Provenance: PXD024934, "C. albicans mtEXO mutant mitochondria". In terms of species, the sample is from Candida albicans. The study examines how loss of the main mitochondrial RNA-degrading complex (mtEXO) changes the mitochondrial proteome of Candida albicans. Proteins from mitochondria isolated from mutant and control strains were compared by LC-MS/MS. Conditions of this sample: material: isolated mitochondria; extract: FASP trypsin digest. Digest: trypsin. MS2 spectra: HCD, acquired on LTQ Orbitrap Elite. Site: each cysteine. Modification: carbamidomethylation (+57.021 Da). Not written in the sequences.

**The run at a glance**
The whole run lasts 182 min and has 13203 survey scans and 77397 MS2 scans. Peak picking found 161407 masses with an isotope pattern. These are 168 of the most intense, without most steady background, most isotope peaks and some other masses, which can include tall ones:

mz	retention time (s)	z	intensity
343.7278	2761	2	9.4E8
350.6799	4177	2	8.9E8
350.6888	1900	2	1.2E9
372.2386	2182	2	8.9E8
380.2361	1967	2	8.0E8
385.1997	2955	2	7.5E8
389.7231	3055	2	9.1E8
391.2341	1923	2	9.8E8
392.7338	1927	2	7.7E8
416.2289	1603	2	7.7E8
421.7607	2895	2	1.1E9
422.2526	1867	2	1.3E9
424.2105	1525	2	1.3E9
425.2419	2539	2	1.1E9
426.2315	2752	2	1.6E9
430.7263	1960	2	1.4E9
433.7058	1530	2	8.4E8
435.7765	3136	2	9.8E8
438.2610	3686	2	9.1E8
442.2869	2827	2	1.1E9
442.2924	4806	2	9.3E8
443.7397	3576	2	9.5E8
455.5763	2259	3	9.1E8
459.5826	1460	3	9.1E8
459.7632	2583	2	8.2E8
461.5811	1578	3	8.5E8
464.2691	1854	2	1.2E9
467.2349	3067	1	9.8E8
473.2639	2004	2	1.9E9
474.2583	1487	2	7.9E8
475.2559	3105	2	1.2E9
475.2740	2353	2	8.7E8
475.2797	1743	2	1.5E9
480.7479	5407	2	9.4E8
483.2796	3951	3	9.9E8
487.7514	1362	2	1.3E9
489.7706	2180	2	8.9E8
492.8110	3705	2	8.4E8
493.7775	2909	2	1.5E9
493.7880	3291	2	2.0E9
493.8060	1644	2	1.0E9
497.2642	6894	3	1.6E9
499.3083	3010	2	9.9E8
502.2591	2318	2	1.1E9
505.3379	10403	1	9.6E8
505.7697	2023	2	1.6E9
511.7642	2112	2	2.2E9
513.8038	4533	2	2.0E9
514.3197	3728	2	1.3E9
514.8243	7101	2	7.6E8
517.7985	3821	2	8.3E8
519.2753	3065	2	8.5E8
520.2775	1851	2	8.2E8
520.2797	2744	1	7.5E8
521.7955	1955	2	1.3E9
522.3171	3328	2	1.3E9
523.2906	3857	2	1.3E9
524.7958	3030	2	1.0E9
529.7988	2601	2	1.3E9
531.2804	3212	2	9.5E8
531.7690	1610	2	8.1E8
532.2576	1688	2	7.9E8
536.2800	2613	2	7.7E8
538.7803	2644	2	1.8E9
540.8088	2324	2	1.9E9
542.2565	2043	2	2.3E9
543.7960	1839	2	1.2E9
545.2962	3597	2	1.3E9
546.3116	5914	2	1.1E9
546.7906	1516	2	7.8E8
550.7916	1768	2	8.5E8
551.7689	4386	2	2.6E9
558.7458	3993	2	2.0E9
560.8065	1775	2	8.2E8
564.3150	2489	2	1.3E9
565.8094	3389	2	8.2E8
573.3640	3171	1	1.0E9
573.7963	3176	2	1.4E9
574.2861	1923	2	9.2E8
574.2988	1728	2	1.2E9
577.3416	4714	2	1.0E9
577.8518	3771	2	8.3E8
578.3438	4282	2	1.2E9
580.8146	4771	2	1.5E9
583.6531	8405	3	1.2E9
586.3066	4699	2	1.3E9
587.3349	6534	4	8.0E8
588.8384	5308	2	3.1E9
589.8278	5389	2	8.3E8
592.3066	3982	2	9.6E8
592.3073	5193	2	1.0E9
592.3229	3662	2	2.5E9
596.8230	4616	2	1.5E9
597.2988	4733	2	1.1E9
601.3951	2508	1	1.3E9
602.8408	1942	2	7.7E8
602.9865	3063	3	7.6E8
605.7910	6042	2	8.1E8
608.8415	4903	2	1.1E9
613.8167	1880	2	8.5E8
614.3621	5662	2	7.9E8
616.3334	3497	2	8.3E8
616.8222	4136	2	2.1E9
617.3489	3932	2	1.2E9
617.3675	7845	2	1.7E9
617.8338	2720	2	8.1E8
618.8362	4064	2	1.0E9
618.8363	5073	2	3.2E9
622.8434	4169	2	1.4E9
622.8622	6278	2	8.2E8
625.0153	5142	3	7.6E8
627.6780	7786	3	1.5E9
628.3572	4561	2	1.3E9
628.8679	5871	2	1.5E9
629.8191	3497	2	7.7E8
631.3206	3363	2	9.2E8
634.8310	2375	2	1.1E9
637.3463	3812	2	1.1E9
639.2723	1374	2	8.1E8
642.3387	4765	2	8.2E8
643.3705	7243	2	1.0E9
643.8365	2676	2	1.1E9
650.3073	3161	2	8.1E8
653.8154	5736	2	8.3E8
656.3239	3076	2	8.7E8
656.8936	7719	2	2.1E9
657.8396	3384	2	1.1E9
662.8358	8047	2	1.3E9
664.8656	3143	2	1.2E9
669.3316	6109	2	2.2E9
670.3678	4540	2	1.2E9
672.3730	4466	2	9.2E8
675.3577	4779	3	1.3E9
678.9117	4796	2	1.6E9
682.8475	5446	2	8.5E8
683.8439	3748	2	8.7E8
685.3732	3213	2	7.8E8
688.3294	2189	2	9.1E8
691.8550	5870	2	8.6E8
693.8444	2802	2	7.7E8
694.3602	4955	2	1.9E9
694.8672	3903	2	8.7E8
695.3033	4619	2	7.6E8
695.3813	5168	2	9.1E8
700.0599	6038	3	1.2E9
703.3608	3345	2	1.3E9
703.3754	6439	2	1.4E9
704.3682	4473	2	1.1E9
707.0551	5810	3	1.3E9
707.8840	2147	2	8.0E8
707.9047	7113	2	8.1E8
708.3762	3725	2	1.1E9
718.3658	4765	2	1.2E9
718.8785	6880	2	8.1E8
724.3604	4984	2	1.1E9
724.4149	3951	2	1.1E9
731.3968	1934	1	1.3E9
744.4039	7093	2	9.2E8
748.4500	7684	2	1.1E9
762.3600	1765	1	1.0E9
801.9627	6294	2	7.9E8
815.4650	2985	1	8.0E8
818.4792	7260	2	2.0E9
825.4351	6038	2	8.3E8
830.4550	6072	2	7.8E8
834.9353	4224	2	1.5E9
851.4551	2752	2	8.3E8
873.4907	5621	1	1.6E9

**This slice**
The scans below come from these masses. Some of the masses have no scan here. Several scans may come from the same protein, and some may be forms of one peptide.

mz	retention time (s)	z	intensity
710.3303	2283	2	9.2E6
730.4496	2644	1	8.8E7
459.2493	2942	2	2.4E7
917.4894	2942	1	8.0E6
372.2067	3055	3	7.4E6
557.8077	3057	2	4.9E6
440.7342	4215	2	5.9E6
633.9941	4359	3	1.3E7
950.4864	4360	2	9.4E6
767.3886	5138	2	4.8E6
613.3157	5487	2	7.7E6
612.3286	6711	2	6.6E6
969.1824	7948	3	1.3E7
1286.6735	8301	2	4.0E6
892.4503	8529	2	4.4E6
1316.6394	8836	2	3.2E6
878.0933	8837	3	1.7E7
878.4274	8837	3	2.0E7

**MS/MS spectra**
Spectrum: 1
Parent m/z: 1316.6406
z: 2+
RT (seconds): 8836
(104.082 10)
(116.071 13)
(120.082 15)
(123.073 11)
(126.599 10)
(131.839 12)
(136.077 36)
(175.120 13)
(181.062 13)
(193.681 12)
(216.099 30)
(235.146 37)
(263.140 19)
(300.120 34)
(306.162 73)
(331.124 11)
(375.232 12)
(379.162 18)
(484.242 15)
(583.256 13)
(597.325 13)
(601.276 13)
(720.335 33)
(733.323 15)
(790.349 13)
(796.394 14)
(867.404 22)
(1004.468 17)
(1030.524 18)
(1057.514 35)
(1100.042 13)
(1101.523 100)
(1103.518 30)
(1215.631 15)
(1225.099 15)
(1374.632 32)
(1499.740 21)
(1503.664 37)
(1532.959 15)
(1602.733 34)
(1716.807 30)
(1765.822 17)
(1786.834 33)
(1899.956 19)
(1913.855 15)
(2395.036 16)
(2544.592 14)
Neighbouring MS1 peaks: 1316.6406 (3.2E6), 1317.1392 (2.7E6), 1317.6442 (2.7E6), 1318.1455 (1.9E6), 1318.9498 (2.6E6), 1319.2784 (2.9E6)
Suggested sequence: YVGNPSDIALVECLPHFGLEDMR
Certainty: near certain, 99%
Protein: Calcium-transporting ATPase (PMR1, A0A1D8PQK6)
Assigned peaks: 120.08: imm(F) | 136.08: imm(Y) | 175.12: y1 | 235.15: a2 | 263.14: b2 | 300.12: int(PSD) | 306.16: y2 | 484.24: int(PSDIA) | 597.33: int(PSDIAL) | 720.34: y6 | 733.32: b7 | 867.40: y7 | 1004.47: y8 | 1030.52: b10 | 1100.04: y19^2+ | 1101.52: y9 | 1374.63: y11 | 1503.66: y12 | 1602.73: y13 | 1899.96: y16

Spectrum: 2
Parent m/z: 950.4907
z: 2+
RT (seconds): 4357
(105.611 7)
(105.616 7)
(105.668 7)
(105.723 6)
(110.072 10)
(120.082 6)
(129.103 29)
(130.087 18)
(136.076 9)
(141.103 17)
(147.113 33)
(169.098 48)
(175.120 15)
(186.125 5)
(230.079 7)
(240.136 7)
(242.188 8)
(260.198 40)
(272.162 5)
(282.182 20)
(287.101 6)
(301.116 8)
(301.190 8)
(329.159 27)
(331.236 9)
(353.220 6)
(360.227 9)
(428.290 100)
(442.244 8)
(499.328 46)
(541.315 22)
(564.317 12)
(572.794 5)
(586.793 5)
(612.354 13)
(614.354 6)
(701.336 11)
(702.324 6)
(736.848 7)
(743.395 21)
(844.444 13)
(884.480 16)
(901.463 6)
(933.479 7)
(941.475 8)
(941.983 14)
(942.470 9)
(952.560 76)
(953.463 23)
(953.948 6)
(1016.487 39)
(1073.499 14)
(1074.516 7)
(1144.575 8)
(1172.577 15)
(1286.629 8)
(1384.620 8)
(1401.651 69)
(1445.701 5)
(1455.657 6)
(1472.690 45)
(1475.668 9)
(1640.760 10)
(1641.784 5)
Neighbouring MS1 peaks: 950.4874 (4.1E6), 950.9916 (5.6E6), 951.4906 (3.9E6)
Suggested sequence: RGDIVAMTGDGVNDAPALK
Certainty: near certain, 99%
Protein: Calcium-transporting ATPase (PMR1, A0A1D8PQK6)
Assigned peaks: 129.10: y1-18 | 130.09: y1-17 | 141.10: int(AP-28) | 147.11: y1 | 169.10: int(AP) | 230.08: int(ND) | 240.14: int(APA) | 242.19: y2-18 | 260.20: y2 | 282.18: int(PAL) | 301.12: int(NDA) | 329.16: b3 | 331.24: y3 | 353.22: int(APAL) | 428.29: y4 | 442.24: b4 | 499.33: y5 | 541.32: b5 | 586.79: b12^2+ | 612.35: b6 | 614.35: y6 | 701.34: b14^2+ | 736.85: b15^2+ | 743.40: b7 | 844.44: b8 | 884.48: y9 | 901.46: b9 | 941.48: p-18^2+ | 941.98: p-17^2+ | 1016.49: b10 | 1073.50: b11 | 1172.58: b12 | 1286.63: b13 | 1384.62: b14-17 | 1401.65: b14 | 1455.66: b15-17 | 1472.69: b15

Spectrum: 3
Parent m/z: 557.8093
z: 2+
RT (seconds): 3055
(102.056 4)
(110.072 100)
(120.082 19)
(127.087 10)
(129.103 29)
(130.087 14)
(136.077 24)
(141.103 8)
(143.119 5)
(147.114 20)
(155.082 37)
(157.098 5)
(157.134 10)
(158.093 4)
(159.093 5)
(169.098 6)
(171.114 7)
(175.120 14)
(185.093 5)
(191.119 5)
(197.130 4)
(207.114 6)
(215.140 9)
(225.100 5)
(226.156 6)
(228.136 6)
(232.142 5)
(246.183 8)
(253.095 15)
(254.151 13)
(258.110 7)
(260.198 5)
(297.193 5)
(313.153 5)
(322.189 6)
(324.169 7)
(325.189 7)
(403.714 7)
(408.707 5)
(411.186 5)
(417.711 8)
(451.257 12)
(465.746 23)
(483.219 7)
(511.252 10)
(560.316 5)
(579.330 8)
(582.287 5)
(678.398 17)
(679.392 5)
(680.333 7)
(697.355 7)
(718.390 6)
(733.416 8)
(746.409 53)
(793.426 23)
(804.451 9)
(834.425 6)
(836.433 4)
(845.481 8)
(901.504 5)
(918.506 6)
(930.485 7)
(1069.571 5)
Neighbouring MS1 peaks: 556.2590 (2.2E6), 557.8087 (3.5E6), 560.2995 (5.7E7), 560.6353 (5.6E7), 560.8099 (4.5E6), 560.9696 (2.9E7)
Suggested sequence: AIHDVSVFAR
Certainty: near certain, 99%
Protein: Calcium-transporting ATPase (PMR1, A0A1D8PQK6)
Assigned peaks: 110.07: imm(H) | 120.08: imm(F) | 157.13: a2 | 158.09: y1-17 | 175.12: y1 | 322.19: b3 | 465.75: y8^2+ | 579.33: y5 | 678.40: y6 | 793.43: y7 | 930.49: y8

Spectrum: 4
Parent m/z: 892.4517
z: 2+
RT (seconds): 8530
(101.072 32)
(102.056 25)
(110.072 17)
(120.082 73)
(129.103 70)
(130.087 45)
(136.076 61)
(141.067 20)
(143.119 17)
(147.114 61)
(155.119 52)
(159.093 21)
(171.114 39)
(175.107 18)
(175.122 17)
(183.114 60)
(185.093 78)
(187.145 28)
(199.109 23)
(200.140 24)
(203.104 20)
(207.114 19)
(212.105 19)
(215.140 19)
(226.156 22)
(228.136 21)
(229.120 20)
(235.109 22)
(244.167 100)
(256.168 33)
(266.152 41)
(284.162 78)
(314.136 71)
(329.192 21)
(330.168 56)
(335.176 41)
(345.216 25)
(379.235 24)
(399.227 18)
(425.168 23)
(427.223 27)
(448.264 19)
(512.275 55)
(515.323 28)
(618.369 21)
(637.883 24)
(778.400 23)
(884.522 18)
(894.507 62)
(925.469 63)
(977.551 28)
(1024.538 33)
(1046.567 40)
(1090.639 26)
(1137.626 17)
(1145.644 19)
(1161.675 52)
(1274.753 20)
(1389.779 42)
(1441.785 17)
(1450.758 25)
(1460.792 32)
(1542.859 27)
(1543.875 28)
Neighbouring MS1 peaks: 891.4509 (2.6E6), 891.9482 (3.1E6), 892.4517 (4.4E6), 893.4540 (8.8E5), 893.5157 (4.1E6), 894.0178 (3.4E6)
Suggested sequence: TTEPTDLVFCGLIGMK via the M+2 peak
Certainty: near certain, 99%
Protein: Calcium-transporting ATPase (PMR1, A0A1D8PQK6)
Assigned peaks: 102.06: imm(E) | 120.08: imm(F) | 129.10: y1-18 | 130.09: y1-17 | 147.11: y1 | 175.11: a2 | 185.09: b2-18 | 203.10: b2 | 314.14: b3-18 | 330.17: int(TDL) | 335.18: y3 | 427.22: int(PTDL) | 448.26: y4 | 618.37: y6 | 778.40: y7 | 925.47: y8 | 1024.54: y9 | 1137.63: y10 | 1450.76: y13

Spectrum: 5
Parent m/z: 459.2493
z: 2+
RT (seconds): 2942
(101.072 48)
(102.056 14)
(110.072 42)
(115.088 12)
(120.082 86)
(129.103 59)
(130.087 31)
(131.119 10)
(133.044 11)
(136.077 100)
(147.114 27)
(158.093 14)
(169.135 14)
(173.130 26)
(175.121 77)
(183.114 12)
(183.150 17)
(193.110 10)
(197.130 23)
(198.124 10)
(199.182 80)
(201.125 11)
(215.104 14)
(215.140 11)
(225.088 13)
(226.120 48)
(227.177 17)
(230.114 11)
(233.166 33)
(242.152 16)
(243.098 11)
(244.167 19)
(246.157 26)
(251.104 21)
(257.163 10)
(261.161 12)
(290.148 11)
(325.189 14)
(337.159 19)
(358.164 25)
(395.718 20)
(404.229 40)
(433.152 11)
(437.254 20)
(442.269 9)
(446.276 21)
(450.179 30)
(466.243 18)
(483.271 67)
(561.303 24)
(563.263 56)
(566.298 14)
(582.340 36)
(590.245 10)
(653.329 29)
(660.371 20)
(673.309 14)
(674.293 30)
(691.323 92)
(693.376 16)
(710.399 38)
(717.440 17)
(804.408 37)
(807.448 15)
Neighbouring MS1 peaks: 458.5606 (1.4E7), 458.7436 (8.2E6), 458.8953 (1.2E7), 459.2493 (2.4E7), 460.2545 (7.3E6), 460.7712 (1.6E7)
Suggested sequence: ILQLCDR
Certainty: near certain, 99%
Protein: Calcium-transporting ATPase (PMR1, A0A1D8PQK6)
Assigned peaks: 101.07: imm(Q) | 133.04: imm(C(cam)) | 158.09: y1-17 | 175.12: y1 | 199.18: a2 | 227.18: b2 | 290.15: y2 | 337.16: y5-18^2+ | 433.15: y3-17 | 450.18: y3 | 563.26: y4 | 673.31: y5-18 | 674.29: y5-17 | 691.32: y5 | 804.41: y6

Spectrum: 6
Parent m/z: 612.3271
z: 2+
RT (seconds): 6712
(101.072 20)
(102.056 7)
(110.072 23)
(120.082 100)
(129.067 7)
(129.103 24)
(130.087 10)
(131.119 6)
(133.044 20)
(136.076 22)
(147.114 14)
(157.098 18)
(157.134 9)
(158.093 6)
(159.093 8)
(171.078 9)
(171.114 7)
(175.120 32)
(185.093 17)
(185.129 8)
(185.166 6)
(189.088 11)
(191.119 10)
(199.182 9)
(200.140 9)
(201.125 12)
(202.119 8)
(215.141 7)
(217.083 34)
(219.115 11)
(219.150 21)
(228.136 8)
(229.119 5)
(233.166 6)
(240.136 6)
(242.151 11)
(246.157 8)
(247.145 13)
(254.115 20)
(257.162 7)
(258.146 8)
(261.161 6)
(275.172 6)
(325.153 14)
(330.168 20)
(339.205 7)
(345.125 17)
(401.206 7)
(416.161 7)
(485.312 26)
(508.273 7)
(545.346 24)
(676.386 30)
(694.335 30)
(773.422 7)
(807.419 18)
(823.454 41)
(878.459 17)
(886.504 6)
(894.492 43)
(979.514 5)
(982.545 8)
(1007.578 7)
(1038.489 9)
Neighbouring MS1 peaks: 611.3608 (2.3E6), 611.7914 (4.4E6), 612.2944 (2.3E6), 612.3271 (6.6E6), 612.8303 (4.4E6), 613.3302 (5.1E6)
Suggested sequence: TDIAFMGTLVR
Certainty: near certain, 99%
Protein: Calcium-transporting ATPase (PMR1, A0A1D8PQK6)
Assigned peaks: 120.08: imm(F) | 158.09: y1-17 | 175.12: y1 | 189.09: a2 | 217.08: b2 | 257.16: y2-17 | 330.17: b3 | 401.21: b4 | 545.35: y5 | 676.39: y6 | 823.45: y7 | 894.49: y8 | 1007.58: y9

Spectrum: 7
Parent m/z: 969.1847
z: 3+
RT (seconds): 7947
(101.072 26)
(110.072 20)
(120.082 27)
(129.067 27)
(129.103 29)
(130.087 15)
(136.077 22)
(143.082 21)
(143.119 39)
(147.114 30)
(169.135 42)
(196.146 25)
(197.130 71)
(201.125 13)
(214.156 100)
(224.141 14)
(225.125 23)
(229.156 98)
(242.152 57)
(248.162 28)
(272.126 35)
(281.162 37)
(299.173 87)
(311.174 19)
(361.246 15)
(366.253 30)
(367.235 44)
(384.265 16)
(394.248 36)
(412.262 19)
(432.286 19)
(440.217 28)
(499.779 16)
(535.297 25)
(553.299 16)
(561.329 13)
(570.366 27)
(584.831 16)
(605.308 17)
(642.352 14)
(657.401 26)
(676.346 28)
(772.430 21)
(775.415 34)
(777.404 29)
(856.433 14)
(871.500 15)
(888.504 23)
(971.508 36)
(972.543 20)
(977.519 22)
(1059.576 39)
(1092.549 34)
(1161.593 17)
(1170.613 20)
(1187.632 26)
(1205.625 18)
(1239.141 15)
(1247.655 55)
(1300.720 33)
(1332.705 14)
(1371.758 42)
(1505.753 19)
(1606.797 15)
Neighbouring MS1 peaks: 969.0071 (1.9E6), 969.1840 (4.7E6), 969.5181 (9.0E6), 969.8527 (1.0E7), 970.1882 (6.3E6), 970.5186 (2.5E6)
Suggested sequence: QIGIPVVGDHAVLTGDQIDSLSEEALTK
Certainty: near certain, 99%
Protein: Calcium-transporting ATPase (PMR1, A0A1D8PQK6)
Assigned peaks: 101.07: a1 | 110.07: imm(H) | 129.10: y1-18 | 130.09: y1-17 | 147.11: y1 | 169.14: int(PV-28) | 197.13: int(PV) | 201.13: int(SL) | 214.16: a2 | 224.14: b2-18 | 225.13: b2-17 | 242.15: b2 | 248.16: y2 | 272.13: int(VGD) | 281.16: y5^2+ | 299.17: b3 | 361.25: y3 | 367.24: int(GIPV) | 384.27: a4 | 394.25: b4-18 | 412.26: b4 | 432.29: y4 | 499.78: b10-18^2+ | 535.30: b11-18^2+ | 561.33: y5 | 584.83: b12-18^2+ | 605.31: int(PVVGDH) | 777.40: y7 | 977.52: y9 | 1092.55: y10 | 1187.63: y11-18 | 1205.63: y11 | 1239.14: y24-17^2+ | 1247.66: y24^2+ | 1332.71: y26^2+ | 1505.75: y14 | 1606.80: y15

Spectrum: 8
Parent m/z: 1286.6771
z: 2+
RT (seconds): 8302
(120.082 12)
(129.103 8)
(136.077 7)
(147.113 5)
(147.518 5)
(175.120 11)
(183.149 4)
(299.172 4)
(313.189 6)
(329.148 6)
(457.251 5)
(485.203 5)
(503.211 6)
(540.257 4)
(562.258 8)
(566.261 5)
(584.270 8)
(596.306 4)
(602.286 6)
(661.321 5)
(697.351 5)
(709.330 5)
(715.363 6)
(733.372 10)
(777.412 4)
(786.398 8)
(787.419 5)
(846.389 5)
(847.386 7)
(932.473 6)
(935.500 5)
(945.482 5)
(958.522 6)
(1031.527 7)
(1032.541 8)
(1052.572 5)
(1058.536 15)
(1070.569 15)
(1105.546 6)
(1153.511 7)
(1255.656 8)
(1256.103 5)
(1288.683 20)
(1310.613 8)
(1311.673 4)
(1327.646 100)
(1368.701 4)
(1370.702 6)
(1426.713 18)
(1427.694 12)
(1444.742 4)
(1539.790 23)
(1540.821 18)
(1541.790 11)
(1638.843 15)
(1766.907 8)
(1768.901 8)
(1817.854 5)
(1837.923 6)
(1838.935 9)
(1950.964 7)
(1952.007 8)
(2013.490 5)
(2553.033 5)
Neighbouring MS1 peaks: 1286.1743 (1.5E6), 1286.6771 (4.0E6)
Suggested sequence: TGSTSSVLAQVLVPGDLVHFSQGDR via the M+2 peak
Certainty: very likely, 90%
Protein: Calcium-transporting ATPase (PMR1, A0A1D8PQK6)
Assigned peaks: 120.08: imm(F) | 175.12: y1 | 299.17: int(AQV) | 313.19: int(LAQ) | 329.15: b4-18 | 503.21: b6-18 | 562.26: y5 | 602.29: b7-18 | 709.33: y6 | 715.36: b8-18 | 733.37: b8 | 786.40: b9-18 | 846.39: y7 | 847.39: y7 iso1 | 932.47: b10 | 1031.53: b11 | 1058.54: y9 | 1310.61: y12-17 | 1327.65: y12 | 1426.71: y13 | 1539.79: y14 | 1638.84: y15 | 1766.91: y16 | 1837.92: y17 | 1838.94: y17 iso1

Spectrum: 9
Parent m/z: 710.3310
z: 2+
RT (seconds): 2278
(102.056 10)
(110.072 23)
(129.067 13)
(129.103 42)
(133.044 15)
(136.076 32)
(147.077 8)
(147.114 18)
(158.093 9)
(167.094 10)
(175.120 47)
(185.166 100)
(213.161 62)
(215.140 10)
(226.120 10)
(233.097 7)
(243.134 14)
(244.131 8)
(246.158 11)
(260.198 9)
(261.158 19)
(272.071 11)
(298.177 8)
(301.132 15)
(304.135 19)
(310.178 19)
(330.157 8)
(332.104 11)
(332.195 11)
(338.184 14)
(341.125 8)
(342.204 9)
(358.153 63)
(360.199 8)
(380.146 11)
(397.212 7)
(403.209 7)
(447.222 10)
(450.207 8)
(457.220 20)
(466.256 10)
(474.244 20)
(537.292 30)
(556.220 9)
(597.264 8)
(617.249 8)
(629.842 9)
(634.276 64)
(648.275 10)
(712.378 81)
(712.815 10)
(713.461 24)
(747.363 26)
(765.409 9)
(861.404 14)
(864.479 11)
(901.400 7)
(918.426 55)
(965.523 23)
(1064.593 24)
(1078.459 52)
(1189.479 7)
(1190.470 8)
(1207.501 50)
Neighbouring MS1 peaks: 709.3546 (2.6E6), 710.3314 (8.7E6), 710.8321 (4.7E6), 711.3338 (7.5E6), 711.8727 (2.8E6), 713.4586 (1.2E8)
Suggested sequence: VLECGNICNNAR
Certainty: near certain, 99%
Protein: Calcium-transporting ATPase (PMR1, A0A1D8PQK6)
Assigned peaks: 102.06: imm(E) | 133.04: imm(C(cam)) | 158.09: y1-17 | 175.12: y1 | 185.17: a2 | 213.16: b2 | 215.14: int(LE-28) | 243.13: int(LE) | 246.16: y2 | 332.10: int(CGN) | 342.20: b3 | 360.20: y3 | 457.22: y4-17 | 474.24: y4 | 617.25: y5-17 | 634.28: y5 | 747.36: y6 | 861.40: y7 | 901.40: y8-17 | 918.43: y8 | 1078.46: y9 | 1190.47: y10-17 | 1207.50: y10

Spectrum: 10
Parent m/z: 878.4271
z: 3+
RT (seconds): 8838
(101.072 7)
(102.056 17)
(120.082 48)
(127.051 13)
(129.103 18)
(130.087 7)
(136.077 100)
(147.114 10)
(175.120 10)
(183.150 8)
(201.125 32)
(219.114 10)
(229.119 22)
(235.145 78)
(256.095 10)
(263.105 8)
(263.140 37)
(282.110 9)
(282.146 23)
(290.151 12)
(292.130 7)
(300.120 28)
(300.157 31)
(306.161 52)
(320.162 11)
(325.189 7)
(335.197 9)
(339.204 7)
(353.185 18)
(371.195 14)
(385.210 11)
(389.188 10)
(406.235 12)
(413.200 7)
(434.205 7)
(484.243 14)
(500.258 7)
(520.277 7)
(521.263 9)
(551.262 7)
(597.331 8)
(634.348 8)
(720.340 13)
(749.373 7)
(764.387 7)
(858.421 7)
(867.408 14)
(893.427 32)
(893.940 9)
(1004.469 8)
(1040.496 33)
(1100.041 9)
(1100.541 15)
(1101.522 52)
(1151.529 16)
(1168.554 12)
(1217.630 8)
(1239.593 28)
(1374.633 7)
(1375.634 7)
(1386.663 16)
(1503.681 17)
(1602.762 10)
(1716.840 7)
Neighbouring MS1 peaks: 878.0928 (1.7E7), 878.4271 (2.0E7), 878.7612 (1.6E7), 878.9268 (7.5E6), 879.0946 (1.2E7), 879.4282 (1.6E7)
Suggested sequence: YVGNPSDIALVECLPHFGLEDMR via the M+1 peak
Certainty: near certain, 99%
Protein: Calcium-transporting ATPase (PMR1, A0A1D8PQK6)
Assigned peaks: 102.06: imm(E) | 120.08: imm(F) | 136.08: imm(Y) | 175.12: y1 | 201.13: int(DI-28) | 229.12: int(DI) | 235.15: a2 | 263.14: b2 | 282.11: int(PSD-18) | 300.12: int(PSD) | 300.16: int(DIA) | 306.16: y2 | 320.16: b3 | 434.21: b4 | 484.24: int(PSDIA) | 551.26: y9^2+ | 597.33: int(PSDIAL) | 720.34: y6 | 858.42: y14^2+ | 867.41: y7 | 893.94: y15^2+ | 1004.47: y8 | 1100.04: y19^2+ | 1100.54: y19^2+ iso1 | 1101.52: y9 | 1374.63: y11 | 1375.63: y11 iso1 | 1503.68: y12 | 1602.76: y13

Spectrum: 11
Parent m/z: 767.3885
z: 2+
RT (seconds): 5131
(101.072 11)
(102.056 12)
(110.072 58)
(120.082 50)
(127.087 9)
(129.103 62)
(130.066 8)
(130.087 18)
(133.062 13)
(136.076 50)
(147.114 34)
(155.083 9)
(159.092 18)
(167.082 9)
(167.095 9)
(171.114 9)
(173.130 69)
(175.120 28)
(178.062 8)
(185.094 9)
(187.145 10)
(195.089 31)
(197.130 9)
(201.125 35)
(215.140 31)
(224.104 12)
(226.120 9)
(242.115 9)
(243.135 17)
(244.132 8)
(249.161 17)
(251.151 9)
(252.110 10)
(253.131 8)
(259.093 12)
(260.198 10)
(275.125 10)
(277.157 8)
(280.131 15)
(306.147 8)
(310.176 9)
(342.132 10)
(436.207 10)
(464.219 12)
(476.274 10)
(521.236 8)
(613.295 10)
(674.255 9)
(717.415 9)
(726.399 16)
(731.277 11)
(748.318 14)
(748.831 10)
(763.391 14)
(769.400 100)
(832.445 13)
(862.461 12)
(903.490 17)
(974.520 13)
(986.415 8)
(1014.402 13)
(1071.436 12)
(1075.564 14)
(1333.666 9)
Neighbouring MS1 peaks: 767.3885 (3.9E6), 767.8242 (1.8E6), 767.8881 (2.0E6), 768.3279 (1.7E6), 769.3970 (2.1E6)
Suggested sequence: SIEETAADLQTDIK
Certainty: near certain, 99%
Protein: Calcium-transporting ATPase (PMR1, A0A1D8PQK6)
Assigned peaks: 101.07: imm(Q) | 102.06: imm(E) | 129.10: y1-18 | 130.09: y1-17 | 147.11: y1 | 173.13: a2 | 201.13: b2 | 226.12: int(TAA-18) | 244.13: int(TAA) | 260.20: y2 | 476.27: y4 | 613.30: b6-18 | 717.42: y6 | 832.45: y7 | 903.49: y8 | 974.52: y9 | 1075.56: y10 | 1333.67: y12

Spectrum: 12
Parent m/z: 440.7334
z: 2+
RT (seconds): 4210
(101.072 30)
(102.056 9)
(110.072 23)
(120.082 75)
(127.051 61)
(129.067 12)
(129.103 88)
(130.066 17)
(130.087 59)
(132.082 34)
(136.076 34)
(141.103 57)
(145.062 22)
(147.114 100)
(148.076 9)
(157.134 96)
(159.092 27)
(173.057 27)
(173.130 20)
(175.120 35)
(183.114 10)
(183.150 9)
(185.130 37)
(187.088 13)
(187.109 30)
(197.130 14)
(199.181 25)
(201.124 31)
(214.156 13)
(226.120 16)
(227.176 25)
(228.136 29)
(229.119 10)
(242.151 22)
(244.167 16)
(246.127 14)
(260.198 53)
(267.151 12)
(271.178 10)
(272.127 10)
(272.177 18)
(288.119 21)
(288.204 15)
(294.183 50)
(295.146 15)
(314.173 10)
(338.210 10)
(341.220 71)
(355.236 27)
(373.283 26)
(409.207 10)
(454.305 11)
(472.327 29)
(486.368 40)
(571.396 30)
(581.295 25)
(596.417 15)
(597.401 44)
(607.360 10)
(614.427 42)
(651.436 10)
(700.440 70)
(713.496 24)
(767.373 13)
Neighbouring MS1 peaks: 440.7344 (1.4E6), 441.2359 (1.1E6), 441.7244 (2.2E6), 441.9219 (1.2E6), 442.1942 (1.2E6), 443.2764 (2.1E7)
Suggested sequence: IWTADFK
Certainty: very likely, 90%
Protein: Calcium-transporting ATPase (PMR1, A0A1D8PQK6)
Assigned peaks: 120.08: imm(F) | 129.10: y1-18 | 130.09: y1-17 | 147.11: y1 | 159.09: imm(W) | 272.18: a2 | 288.12: int(TAD) | 294.18: y2 | 409.21: y3 | 581.30: y5 | 767.37: y6

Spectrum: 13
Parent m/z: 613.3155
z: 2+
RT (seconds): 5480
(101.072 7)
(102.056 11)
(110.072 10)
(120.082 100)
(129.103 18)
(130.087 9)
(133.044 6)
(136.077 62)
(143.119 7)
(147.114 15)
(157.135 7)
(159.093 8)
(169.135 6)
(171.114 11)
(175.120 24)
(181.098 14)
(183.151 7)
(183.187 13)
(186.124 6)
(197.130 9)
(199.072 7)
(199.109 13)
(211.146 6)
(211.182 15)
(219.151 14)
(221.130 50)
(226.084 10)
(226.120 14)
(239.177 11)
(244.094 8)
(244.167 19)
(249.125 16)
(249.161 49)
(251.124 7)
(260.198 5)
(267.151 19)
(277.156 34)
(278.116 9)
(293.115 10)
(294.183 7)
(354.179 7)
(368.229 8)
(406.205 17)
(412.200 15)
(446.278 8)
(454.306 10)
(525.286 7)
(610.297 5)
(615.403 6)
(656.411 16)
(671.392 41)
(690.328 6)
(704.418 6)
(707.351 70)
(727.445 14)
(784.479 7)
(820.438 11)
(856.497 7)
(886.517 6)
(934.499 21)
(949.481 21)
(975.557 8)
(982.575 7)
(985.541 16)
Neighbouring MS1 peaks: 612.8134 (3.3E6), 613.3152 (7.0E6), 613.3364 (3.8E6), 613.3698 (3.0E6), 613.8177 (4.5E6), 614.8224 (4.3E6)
Suggested sequence: LYELPFSSNR
Certainty: near certain, 99%
Protein: Calcium-transporting ATPase (PMR1, A0A1D8PQK6)
Assigned peaks: 102.06: imm(E) | 120.08: imm(F) | 136.08: imm(Y) | 175.12: y1 | 183.15: int(LP-28) | 211.15: int(LP) | 249.16: a2 | 277.16: b2 | 293.12: int(YE) | 354.18: y6^2+ | 610.30: y5 | 690.33: y6-17 | 707.35: y6 | 820.44: y7 | 949.48: y8

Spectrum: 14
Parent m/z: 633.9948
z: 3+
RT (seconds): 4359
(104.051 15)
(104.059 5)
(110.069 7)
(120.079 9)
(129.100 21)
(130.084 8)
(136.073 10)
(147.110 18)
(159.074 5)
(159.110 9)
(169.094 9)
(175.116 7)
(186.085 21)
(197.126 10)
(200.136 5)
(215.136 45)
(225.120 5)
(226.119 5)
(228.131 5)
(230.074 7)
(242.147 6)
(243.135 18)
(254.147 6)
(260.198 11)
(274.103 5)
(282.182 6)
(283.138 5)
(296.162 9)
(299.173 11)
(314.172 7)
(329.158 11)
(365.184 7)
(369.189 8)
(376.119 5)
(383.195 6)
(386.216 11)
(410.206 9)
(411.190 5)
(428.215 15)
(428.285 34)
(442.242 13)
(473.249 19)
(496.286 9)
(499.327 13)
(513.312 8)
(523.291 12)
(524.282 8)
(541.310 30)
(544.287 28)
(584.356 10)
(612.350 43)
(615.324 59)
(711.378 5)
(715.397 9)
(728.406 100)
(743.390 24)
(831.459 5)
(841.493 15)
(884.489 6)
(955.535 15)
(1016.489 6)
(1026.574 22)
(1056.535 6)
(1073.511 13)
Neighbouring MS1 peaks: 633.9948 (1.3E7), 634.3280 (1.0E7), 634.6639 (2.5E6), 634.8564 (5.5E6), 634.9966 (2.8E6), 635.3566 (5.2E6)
Same neutral mass as scan 2, at another charge and at about the same time. Shared peaks include that scan's b6, b7, b10, b11, y2, y4, y5 and y9.
Suggested sequence: RGDIVAMTGDGVNDAPALK
Certainty: near certain, 99%
Protein: Calcium-transporting ATPase (PMR1, A0A1D8PQK6)
Assigned peaks: 104.05: imm(M) | 260.20: y2 | 274.10: int(TGD) | 282.18: int(PAL) | 329.16: b3 | 428.29: y4 | 442.24: b4 | 499.33: y5 | 524.28: b5-17 | 541.31: b5 | 584.36: a6 | 612.35: b6 | 715.40: a7 | 743.39: b7 | 884.49: y9 | 1016.49: b10 | 1056.54: y11 | 1073.51: b11
Probably co-isolated: EIANILAASPNR, charge 2, m/z 634.85; its peaks: 243.14: b2 | 314.17: b3 | 386.22: y3 | 428.22: b4 | 473.25: y4 | 544.29: y5 | 615.32: y6 | 728.41: y7 | 841.49: y8 | 955.54: y9 | 1026.57: y10

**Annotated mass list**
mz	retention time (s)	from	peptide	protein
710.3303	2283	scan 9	VLECGNICNNAR	PMR1
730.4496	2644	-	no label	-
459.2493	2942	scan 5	ILQLCDR	PMR1
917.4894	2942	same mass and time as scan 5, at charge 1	ILQLCDR	PMR1
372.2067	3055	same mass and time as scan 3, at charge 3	AIHDVSVFAR	PMR1
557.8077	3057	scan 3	AIHDVSVFAR	PMR1
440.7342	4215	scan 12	IWTADFK	PMR1
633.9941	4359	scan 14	RGDIVAMTGDGVNDAPALK	PMR1
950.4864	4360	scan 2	RGDIVAMTGDGVNDAPALK	PMR1
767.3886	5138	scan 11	SIEETAADLQTDIK	PMR1
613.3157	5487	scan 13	LYELPFSSNR	PMR1
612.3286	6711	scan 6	TDIAFMGTLVR	PMR1
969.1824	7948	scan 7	QIGIPVVGDHAVLTGDQIDSLSEEALTK	PMR1
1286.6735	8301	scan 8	TGSTSSVLAQVLVPGDLVHFSQGDR via the M+2 peak	PMR1
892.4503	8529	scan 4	TTEPTDLVFCGLIGMK via the M+2 peak	PMR1
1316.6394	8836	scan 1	YVGNPSDIALVECLPHFGLEDMR	PMR1
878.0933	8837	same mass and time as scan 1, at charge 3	YVGNPSDIALVECLPHFGLEDMR	PMR1
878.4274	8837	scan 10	YVGNPSDIALVECLPHFGLEDMR via the M+1 peak	PMR1

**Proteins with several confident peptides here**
- Scans 1, 2, 3, 4, 5, 6, 7, 8, 9, 10, 11, 12, 13 and 14: 12 peptides of Calcium-transporting ATPase (PMR1, A0A1D8PQK6). These scans cover residues 28-41, 144-168, 213-223, 364-370, 399-410, 418-440, 446-455, 481-487, 534-549, 587-624 and 640-658 of its 917 residues.